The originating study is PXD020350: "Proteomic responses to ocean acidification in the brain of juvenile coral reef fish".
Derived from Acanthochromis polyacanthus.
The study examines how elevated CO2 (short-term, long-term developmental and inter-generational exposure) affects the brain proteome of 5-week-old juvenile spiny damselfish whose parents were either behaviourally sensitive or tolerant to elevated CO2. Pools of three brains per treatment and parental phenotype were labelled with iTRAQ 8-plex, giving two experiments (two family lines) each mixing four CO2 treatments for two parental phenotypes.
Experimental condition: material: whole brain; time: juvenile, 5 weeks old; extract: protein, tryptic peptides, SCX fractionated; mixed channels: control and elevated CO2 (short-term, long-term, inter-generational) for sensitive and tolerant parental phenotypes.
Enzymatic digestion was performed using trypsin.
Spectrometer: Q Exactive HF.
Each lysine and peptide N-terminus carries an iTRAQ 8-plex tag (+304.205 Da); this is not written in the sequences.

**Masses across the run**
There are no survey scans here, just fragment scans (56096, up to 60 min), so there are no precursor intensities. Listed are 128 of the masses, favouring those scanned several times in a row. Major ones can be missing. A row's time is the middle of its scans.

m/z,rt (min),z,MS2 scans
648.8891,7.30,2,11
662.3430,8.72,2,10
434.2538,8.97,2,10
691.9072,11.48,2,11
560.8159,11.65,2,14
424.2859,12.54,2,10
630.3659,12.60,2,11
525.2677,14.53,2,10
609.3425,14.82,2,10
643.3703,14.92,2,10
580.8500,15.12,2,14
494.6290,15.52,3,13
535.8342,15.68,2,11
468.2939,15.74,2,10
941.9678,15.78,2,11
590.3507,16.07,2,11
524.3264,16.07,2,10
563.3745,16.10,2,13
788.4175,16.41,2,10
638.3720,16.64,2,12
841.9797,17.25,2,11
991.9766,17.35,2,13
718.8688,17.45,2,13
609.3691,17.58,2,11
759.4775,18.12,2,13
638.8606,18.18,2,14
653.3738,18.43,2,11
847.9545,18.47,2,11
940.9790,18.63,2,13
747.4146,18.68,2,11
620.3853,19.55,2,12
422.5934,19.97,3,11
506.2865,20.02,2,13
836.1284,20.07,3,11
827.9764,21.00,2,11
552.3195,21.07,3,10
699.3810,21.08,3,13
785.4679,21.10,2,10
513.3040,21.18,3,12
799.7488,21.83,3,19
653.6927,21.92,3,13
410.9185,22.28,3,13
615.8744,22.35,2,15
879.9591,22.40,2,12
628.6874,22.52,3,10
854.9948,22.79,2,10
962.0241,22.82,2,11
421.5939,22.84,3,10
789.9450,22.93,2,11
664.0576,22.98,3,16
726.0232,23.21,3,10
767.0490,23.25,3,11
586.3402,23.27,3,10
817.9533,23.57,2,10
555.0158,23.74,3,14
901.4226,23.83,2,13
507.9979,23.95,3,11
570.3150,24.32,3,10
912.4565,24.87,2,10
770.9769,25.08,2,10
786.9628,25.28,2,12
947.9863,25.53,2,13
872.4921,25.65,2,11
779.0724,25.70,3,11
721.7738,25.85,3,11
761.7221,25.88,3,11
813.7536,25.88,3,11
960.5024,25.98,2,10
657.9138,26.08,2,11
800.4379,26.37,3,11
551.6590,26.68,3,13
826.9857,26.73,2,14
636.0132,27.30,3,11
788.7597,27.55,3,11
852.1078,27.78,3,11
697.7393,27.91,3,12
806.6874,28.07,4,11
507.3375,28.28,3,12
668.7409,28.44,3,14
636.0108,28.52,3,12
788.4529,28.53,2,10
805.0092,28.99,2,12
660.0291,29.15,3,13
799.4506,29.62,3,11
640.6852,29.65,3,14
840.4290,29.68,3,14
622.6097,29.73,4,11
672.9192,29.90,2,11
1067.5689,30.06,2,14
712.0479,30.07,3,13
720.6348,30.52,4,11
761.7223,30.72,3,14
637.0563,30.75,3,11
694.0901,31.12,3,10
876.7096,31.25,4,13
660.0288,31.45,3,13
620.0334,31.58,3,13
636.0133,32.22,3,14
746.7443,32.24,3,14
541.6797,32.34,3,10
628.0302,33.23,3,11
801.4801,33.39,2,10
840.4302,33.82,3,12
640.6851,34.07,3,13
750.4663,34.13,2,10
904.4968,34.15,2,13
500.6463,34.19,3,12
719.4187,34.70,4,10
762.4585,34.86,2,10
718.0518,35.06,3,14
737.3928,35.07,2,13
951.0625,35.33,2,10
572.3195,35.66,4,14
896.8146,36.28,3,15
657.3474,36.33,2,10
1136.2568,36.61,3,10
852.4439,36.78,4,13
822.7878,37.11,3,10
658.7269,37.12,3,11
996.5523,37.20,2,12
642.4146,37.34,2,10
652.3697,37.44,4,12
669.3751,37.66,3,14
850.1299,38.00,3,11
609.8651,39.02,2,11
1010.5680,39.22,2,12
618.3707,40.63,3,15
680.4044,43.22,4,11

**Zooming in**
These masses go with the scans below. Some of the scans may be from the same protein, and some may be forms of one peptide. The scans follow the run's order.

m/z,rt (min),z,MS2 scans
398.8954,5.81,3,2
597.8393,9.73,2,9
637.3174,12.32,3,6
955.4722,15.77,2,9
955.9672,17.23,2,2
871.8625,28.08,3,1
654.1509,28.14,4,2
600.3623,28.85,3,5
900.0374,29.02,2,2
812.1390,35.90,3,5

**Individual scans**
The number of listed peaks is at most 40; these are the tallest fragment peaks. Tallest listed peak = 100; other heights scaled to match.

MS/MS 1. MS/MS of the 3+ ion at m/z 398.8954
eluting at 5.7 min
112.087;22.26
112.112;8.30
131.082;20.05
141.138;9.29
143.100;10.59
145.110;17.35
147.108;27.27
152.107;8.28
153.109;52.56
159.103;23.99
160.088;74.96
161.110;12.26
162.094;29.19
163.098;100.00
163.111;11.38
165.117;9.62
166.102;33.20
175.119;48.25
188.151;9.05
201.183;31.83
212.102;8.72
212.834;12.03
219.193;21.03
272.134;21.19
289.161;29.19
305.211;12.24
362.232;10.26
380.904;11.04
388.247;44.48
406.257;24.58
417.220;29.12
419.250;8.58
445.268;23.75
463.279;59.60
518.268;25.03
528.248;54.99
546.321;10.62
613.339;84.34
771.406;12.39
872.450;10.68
Proposed peptide: TGTLTQNR
Est. probability: 0.99
Other contenders: n/a
From: Sodium/potassium-transporting ATPase subunit alpha (A0A3Q1G984)
Ion assignments: Imm-R-NH3 (112.087); y1 (175.119); y2-NH3 (272.134); y2 (289.161); intact tag (305.211); b1 (406.257); y3 (417.220); b2-H2O (445.268); b2 (463.279); y4 (518.268); b3-H2O (546.321); y5-H2O (613.339); y7-H2O (771.406)

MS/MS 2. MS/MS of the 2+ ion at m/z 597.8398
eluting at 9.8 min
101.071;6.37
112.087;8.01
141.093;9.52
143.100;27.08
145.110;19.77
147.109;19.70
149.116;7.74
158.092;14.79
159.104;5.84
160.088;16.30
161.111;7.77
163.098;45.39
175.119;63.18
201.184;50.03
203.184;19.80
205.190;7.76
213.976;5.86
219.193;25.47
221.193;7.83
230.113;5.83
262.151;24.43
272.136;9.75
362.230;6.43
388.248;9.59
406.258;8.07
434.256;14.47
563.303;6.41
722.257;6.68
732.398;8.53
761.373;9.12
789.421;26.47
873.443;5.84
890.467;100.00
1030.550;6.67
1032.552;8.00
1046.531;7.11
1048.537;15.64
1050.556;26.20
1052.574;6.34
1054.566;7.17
Proposed peptide: TGTLTQNR
Est. probability: 0.90
Other contenders: n/a
From: Sodium/potassium-transporting ATPase subunit alpha (A0A3Q1G984)
Ion assignments: Imm-Q (101.071); Imm-R-NH3 (112.087); y1-NH3 (158.092); y1 (175.119); y2-NH3 (272.136); b1 (406.258); y6 (732.398); y7 (789.421)

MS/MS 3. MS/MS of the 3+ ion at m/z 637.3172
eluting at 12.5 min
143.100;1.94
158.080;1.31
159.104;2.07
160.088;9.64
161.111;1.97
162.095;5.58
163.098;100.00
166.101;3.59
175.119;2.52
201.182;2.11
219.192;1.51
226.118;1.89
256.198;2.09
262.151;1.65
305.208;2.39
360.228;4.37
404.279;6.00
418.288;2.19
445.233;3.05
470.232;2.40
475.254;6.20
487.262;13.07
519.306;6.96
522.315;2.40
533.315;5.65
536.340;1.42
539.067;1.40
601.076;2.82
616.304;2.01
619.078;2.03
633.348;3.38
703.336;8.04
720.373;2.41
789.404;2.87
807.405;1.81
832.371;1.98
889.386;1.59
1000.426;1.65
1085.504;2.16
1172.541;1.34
Proposed peptide: VDNSSLTGESEPQSR
Est. probability: 0.99
Other contenders: n/a
From: Sodium/potassium-transporting ATPase subunit alpha (A0A3Q1G984)
Ion assignments: y1 (175.119); y2 (262.151); b1 (404.279); y4-NH3 (470.232); y4 (487.262); b2 (519.306); y5 (616.304); b3 (633.348); y6 (703.336); b4 (720.373); b5-H2O (789.404); b5 (807.405); y7 (832.371); y8 (889.386); y10-H2O (1085.504); y11-H2O (1172.541)

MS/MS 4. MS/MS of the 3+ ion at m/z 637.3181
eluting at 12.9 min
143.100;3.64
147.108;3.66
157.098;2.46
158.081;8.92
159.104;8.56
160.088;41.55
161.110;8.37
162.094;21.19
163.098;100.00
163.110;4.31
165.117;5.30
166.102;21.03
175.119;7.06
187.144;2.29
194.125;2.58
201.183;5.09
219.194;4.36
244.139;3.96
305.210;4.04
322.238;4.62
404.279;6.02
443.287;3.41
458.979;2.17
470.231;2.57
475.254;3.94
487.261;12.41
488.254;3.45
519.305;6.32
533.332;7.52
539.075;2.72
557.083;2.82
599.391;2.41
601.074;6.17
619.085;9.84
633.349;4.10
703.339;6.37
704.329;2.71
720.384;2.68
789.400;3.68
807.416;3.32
Same precursor as scan 3 and at about the same time. The peaks in common include scan 3's b1, b2, b3, b4, b5, y1, y4 and y6.
Proposed peptide: VDNSSLTGESEPQSR
Est. probability: 0.99
Other contenders: n/a
From: Sodium/potassium-transporting ATPase subunit alpha (A0A3Q1G984)
Ion assignments: y1 (175.119); y4²⁺ (244.139); intact tag (305.210); b1 (404.279); y4-NH3 (470.231); y4 (487.261); b2 (519.305); b3 (633.349); y6 (703.339); b4 (720.384); b5-H2O (789.400); b5 (807.416)

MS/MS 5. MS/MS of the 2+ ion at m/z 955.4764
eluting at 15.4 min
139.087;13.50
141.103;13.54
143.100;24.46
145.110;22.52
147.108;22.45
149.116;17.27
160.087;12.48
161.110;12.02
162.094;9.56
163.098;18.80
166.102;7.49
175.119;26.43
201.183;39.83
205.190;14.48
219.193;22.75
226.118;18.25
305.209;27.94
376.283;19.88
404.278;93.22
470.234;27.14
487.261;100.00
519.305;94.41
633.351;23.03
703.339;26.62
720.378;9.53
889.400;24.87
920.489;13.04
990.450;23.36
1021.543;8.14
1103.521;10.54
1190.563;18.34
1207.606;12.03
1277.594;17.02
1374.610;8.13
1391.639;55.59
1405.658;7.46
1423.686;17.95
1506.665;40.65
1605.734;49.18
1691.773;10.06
The same neutral mass as scan 4, at another charge, but 3 min later. Recurring here: scan 4's b1, b2, b3, b4, y1, y4 and y6.
Proposed peptide: VDNSSLTGESEPQSR
Est. probability: 0.99
Other contenders: n/a
From: Sodium/potassium-transporting ATPase subunit alpha (A0A3Q1G984)
Ion assignments: y1 (175.119); internal PQ (226.118); a1 (376.283); b1 (404.278); y4-NH3 (470.234); y4 (487.261); b2 (519.305); b3 (633.351); y6 (703.339); b4 (720.378); y8 (889.400); b6 (920.489); y9 (990.450); b7 (1021.543); y10 (1103.521); y11 (1190.563); b9 (1207.606); y12 (1277.594); y13-NH3 (1374.610); y13 (1391.639); b11-H2O (1405.658); b11 (1423.686); y14 (1506.665)

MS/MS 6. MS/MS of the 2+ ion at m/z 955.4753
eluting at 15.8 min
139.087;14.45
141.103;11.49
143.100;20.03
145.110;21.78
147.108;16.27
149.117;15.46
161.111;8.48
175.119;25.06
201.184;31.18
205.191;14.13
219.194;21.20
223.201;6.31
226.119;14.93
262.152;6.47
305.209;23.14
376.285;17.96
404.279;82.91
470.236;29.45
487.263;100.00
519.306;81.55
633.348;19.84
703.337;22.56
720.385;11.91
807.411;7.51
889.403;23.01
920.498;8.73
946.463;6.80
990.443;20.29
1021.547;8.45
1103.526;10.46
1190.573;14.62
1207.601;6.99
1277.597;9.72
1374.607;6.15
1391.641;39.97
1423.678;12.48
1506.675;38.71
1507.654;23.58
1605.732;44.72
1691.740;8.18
Same precursor as scan 5 and at about the same time. The peaks in common include that scan's y6, y8, y9, y10, y11, y12, y13 and y14.
Proposed peptide: VDNSSLTGESEPQSR
Est. probability: 0.99
Other contenders: n/a
From: Sodium/potassium-transporting ATPase subunit alpha (A0A3Q1G984)
Ion assignments: y1 (175.119); internal PQ (226.119); y2 (262.152); a1 (376.285); b1 (404.279); y4-NH3 (470.236); y4 (487.263); b2 (519.306); b3 (633.348); y6 (703.337); b4 (720.385); b5 (807.411); y8 (889.403); b6 (920.498); precursor-H2O²⁺ (946.463); y9 (990.443); b7 (1021.547); y10 (1103.526); y11 (1190.573); b9 (1207.601); y12 (1277.597); y13-NH3 (1374.607); y13 (1391.641); b11 (1423.678); y14 (1506.675)

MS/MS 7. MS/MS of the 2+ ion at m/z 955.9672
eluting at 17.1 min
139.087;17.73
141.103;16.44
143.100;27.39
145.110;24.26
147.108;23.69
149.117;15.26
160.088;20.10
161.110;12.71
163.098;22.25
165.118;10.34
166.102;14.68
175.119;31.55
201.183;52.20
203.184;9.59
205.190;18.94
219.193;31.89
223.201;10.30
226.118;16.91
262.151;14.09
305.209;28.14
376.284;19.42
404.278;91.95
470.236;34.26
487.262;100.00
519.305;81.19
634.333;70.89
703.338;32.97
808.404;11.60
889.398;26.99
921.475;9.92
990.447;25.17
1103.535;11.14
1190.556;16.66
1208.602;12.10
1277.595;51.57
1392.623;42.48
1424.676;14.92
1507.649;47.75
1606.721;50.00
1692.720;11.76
Relative to scan 5, the neutral mass is about 0.98 Da heavier. The peaks in common include scan 5's y1, y4, y6, y8, y9, y10, y11 and y12. Moved by the same mass: scan 5's b3 to 634.333, b6 to 921.475, b9 to 1208.602, b11 to 1424.676, y13 to 1392.623.
Proposed peptide: VDN[+0.9840]SSLTGESEPQSR
Est. probability: 0.99
Other contenders: n/a
From: Sodium/potassium-transporting ATPase subunit alpha (A0A3Q1G984)
Ion assignments: y1 (175.119); internal PQ (226.118); y2 (262.151); a1 (376.284); b1 (404.278); y4-NH3 (470.236); y4 (487.262); b2 (519.305); b3 (634.333); y6 (703.338); b5 (808.404); y8 (889.398); b6 (921.475); y9 (990.447); y10 (1103.535); y11 (1190.556); b9 (1208.602); y12 (1277.595); y13 (1392.623); b11 (1424.676); y14 (1507.649)

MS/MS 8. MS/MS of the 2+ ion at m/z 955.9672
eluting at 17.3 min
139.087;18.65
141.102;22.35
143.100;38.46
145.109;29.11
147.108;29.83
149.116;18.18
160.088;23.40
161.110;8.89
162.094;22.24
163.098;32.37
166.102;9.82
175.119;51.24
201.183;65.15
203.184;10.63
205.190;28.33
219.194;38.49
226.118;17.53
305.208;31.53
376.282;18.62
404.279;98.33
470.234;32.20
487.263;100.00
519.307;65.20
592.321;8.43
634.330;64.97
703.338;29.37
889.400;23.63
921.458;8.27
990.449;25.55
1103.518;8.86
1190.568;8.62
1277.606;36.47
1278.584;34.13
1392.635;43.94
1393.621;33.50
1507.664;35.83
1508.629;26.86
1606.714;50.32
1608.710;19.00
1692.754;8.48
Same precursor as scan 7 and at about the same time. The peaks in common include scan 7's y6, y8, y9, y10, y11, y12, y13 and y14.
Proposed peptide: VDN[+0.9840]SSLTGESEPQSR
Est. probability: 0.99
Other contenders: n/a
From: Sodium/potassium-transporting ATPase subunit alpha (A0A3Q1G984)
Ion assignments: y1 (175.119); internal PQ (226.118); a1 (376.282); b1 (404.279); y4-NH3 (470.234); y4 (487.263); b2 (519.307); b3 (634.330); y6 (703.338); y8 (889.400); y9 (990.449); y10 (1103.518); y11 (1190.568); y12 (1277.606); b10-NH3 (1278.584); y13 (1392.635); y14 (1507.664)

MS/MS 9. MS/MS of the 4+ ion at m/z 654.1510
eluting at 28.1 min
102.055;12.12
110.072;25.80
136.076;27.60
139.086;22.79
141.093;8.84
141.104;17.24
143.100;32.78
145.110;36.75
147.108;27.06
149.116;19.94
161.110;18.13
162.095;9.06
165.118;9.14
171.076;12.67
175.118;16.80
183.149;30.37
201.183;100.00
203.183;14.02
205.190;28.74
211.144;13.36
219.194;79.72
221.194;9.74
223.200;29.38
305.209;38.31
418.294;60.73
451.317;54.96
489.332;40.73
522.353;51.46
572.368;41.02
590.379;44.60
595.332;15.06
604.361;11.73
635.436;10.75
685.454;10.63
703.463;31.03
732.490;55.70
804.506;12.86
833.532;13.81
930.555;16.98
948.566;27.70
Proposed peptide: IATLTSGLETGKTPIAK
Est. probability: 0.99
Other contenders: n/a
From: Sodium/potassium-transporting ATPase subunit alpha (A0A3Q1G984)
Ion assignments: Imm-E (102.055); internal PI-CO (183.149); internal PI (211.144); intact tag (305.209); b1 (418.294); y1 (451.317); b2 (489.332); y2 (522.353); b3-H2O (572.368); b3 (590.379); y3 (635.436); b4-H2O (685.454); b4 (703.463); y4 (732.490); b5 (804.506); y5 (833.532); b7-H2O (930.555); b7 (948.566)

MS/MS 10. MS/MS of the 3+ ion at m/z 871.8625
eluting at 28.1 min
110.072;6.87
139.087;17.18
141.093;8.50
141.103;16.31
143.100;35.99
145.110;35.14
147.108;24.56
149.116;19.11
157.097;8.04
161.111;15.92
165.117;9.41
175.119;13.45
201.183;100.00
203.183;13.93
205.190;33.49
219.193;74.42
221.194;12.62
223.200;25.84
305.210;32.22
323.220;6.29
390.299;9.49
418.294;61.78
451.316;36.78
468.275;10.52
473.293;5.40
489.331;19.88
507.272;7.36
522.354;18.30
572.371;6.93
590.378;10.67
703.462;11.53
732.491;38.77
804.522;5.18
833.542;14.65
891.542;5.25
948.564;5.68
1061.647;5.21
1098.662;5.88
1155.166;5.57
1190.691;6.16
Same neutral mass as scan 9, at another charge and at about the same time. Shared peaks include scan 9's b2, b3, b4, b7, y1, y2, y4 and y5.
Proposed peptide: IATLTSGLETGKTPIAK
Est. probability: 0.90
Other contenders: n/a
From: Sodium/potassium-transporting ATPase subunit alpha (A0A3Q1G984)
Ion assignments: intact tag (305.210); a1 (390.299); b1 (418.294); y1 (451.316); b2 (489.331); y2 (522.354); b3-H2O (572.371); b3 (590.378); b4 (703.462); y4 (732.491); y5 (833.542); b6 (891.542); b7 (948.564); b8 (1061.647); y16²⁺ (1098.662); b9 (1190.691)

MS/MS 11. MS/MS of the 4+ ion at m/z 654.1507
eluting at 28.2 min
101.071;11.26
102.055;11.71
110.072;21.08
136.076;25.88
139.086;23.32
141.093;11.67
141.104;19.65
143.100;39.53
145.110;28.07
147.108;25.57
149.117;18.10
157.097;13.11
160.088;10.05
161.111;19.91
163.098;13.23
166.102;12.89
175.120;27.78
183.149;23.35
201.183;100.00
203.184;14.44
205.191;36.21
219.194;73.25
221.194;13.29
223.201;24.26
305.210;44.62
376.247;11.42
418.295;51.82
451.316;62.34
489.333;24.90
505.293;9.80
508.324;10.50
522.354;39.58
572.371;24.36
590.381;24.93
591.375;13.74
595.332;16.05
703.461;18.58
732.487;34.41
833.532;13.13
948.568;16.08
The same precursor as scan 9 and at about the same time. The peaks in common include that scan's b2, b3, b4, b7, y1, y2, y4 and y5.
Proposed peptide: IATLTSGLETGKTPIAK
Est. probability: 0.99
Other contenders: n/a
From: Sodium/potassium-transporting ATPase subunit alpha (A0A3Q1G984)
Ion assignments: Imm-E (102.055); intact tag (305.210); b1 (418.295); y1 (451.316); b2 (489.333); y2 (522.354); b3-H2O (572.371); b3 (590.381); internal TGK (591.375); b4 (703.461); y4 (732.487); y5 (833.532); b7 (948.568)

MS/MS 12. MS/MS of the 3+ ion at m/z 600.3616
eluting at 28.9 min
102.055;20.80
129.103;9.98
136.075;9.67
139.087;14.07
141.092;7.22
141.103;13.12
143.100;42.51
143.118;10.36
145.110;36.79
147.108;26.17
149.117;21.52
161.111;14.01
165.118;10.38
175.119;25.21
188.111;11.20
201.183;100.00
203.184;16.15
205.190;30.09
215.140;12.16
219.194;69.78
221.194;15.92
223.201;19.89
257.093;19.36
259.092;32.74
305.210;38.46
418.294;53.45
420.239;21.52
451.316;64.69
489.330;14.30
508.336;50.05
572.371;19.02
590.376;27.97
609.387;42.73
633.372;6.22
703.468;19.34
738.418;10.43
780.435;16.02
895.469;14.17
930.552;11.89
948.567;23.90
Relative to scan 10, the neutral mass is about 814.50 Da lighter. Shared peaks include scan 10's b1, b2, b3, b4, b7 and y1.
Proposed peptide: IATLTSGLETGK
Est. probability: 0.99
Other contenders: n/a
From: Sodium/potassium-transporting ATPase subunit alpha (A0A3Q1G984)
Ion assignments: Imm-E (102.055); intact tag (305.210); b1 (418.294); y1 (451.316); b2 (489.330); y2 (508.336); b3-H2O (572.371); b3 (590.376); y3 (609.387); b4 (703.468); y4 (738.418); b7-H2O (930.552); b7 (948.567)

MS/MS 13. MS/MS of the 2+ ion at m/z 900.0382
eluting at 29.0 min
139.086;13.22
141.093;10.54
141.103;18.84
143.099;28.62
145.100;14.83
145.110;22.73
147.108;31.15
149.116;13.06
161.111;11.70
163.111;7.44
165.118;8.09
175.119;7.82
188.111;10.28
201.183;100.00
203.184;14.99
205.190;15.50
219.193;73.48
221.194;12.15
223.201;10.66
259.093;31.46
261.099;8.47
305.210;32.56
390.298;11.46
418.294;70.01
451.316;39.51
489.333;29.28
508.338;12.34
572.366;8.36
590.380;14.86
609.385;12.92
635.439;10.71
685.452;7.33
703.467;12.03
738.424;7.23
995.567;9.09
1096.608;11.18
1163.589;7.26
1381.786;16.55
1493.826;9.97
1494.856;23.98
Same neutral mass as scan 12, at another charge and at about the same time. Shared peaks include scan 12's b1, b2, b3, b4, y1, y2, y3 and y4.
Proposed peptide: IATLTSGLETGK
Est. probability: 0.99
Other contenders: n/a
From: Sodium/potassium-transporting ATPase subunit alpha (A0A3Q1G984)
Ion assignments: intact tag (305.210); a1 (390.298); b1 (418.294); y1 (451.316); b2 (489.333); y2 (508.338); b3-H2O (572.366); b3 (590.380); y3 (609.385); b4-H2O (685.452); b4 (703.467); y4 (738.424); y7 (995.567); y8 (1096.608); y11 (1381.786)

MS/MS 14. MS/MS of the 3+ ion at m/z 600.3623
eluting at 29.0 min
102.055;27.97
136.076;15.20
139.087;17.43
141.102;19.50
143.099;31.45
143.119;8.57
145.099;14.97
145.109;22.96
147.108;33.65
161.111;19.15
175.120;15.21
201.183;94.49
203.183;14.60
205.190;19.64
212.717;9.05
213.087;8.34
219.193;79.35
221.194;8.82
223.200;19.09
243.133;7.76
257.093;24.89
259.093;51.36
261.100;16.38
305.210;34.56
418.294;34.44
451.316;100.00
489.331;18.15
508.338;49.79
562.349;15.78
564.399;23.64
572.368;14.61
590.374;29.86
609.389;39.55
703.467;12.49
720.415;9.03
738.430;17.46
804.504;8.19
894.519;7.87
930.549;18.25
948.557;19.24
The same precursor as scan 12 and at about the same time. The peaks in common include scan 12's b2, b3, b4, b7, y1, y2, y3 and y4.
Proposed peptide: IATLTSGLETGK
Est. probability: 0.99
Other contenders: n/a
From: Sodium/potassium-transporting ATPase subunit alpha (A0A3Q1G984)
Ion assignments: Imm-E (102.055); intact tag (305.210); b1 (418.294); y1 (451.316); b2 (489.331); y2 (508.338); b3-H2O (572.368); b3 (590.374); y3 (609.389); b4 (703.467); y4-H2O (720.415); y4 (738.430); b5 (804.504); b7-H2O (930.549); b7 (948.557)

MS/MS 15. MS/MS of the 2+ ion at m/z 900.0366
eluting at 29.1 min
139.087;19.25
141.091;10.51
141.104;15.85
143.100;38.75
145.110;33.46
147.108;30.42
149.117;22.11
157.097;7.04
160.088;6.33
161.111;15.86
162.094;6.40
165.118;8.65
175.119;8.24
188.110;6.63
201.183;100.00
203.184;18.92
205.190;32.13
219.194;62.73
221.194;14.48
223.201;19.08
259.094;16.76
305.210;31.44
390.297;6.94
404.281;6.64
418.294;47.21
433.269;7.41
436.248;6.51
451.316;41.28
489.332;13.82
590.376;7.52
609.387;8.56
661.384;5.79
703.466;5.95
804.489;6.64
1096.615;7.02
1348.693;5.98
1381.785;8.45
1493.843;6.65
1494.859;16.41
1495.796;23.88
Same precursor as scan 13 and at about the same time. Recurring here: scan 13's b1, b2, b3, b4, y1, y3, y8 and y11.
Proposed peptide: IATLTSGLETGK
Est. probability: 0.99
Other contenders: n/a
From: Sodium/potassium-transporting ATPase subunit alpha (A0A3Q1G984)
Ion assignments: intact tag (305.210); a1 (390.297); b1 (418.294); y1 (451.316); b2 (489.332); b3 (590.376); y3 (609.387); b4 (703.466); y8 (1096.615); y11 (1381.785)

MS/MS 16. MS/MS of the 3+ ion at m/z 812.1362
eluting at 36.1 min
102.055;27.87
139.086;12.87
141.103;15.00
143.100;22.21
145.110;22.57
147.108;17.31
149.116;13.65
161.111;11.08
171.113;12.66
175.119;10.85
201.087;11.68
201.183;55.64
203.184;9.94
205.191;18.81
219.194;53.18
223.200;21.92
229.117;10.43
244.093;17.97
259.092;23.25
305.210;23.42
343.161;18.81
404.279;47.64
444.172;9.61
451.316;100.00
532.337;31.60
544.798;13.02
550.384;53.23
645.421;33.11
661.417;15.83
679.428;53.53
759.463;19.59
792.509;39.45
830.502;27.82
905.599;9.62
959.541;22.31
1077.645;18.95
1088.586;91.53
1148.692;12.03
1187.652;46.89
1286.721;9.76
Proposed peptide: VQINAEEVVAGDLIEVK
Est. probability: 0.99
Other contenders: n/a
From: Sodium/potassium-transporting ATPase subunit alpha (A0A3Q1G984)
Ion assignments: Imm-E (102.055); internal VA (171.113); internal AE (201.087); internal EV (229.117); internal AGD (244.093); internal EE (259.092); intact tag (305.210); internal VAGD (343.161); b1 (404.279); internal NAEE (444.172); y1 (451.316); b2 (532.337); y2 (550.384); b3 (645.421); y3-H2O (661.417); y3 (679.428); b4 (759.463); y4 (792.509); b5 (830.502); y5 (905.599); b6 (959.541); y7 (1077.645); b7 (1088.586); b8 (1187.652); b9 (1286.721)

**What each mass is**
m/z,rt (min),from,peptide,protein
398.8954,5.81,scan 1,TGTLTQNR,Sodium/potassium-transporting ATPase subunit alpha (A0A3Q1G984)
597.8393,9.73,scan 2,TGTLTQNR,Sodium/potassium-transporting ATPase subunit alpha (A0A3Q1G984)
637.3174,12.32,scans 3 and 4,VDNSSLTGESEPQSR,Sodium/potassium-transporting ATPase subunit alpha (A0A3Q1G984)
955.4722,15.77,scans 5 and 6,VDNSSLTGESEPQSR,Sodium/potassium-transporting ATPase subunit alpha (A0A3Q1G984)
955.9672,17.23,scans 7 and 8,VDN[+0.9840]SSLTGESEPQSR,Sodium/potassium-transporting ATPase subunit alpha (A0A3Q1G984)
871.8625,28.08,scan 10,IATLTSGLETGKTPIAK,Sodium/potassium-transporting ATPase subunit alpha (A0A3Q1G984)
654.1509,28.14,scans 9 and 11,IATLTSGLETGKTPIAK,Sodium/potassium-transporting ATPase subunit alpha (A0A3Q1G984)
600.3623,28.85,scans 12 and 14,IATLTSGLETGK,Sodium/potassium-transporting ATPase subunit alpha (A0A3Q1G984)
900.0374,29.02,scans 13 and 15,IATLTSGLETGK,Sodium/potassium-transporting ATPase subunit alpha (A0A3Q1G984)
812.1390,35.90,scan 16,VQINAEEVVAGDLIEVK,Sodium/potassium-transporting ATPase subunit alpha (A0A3Q1G984)

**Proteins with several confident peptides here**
- Scans 1, 2, 3, 4, 5, 6, 7, 8, 9, 10, 11, 12, 13, 14, 15 and 16: 5 peptides of Sodium/potassium-transporting ATPase subunit alpha (A0A3Q1G984). These scans cover residues 165-181, 200-214, 257-273 and 365-372 of its 1010 residues.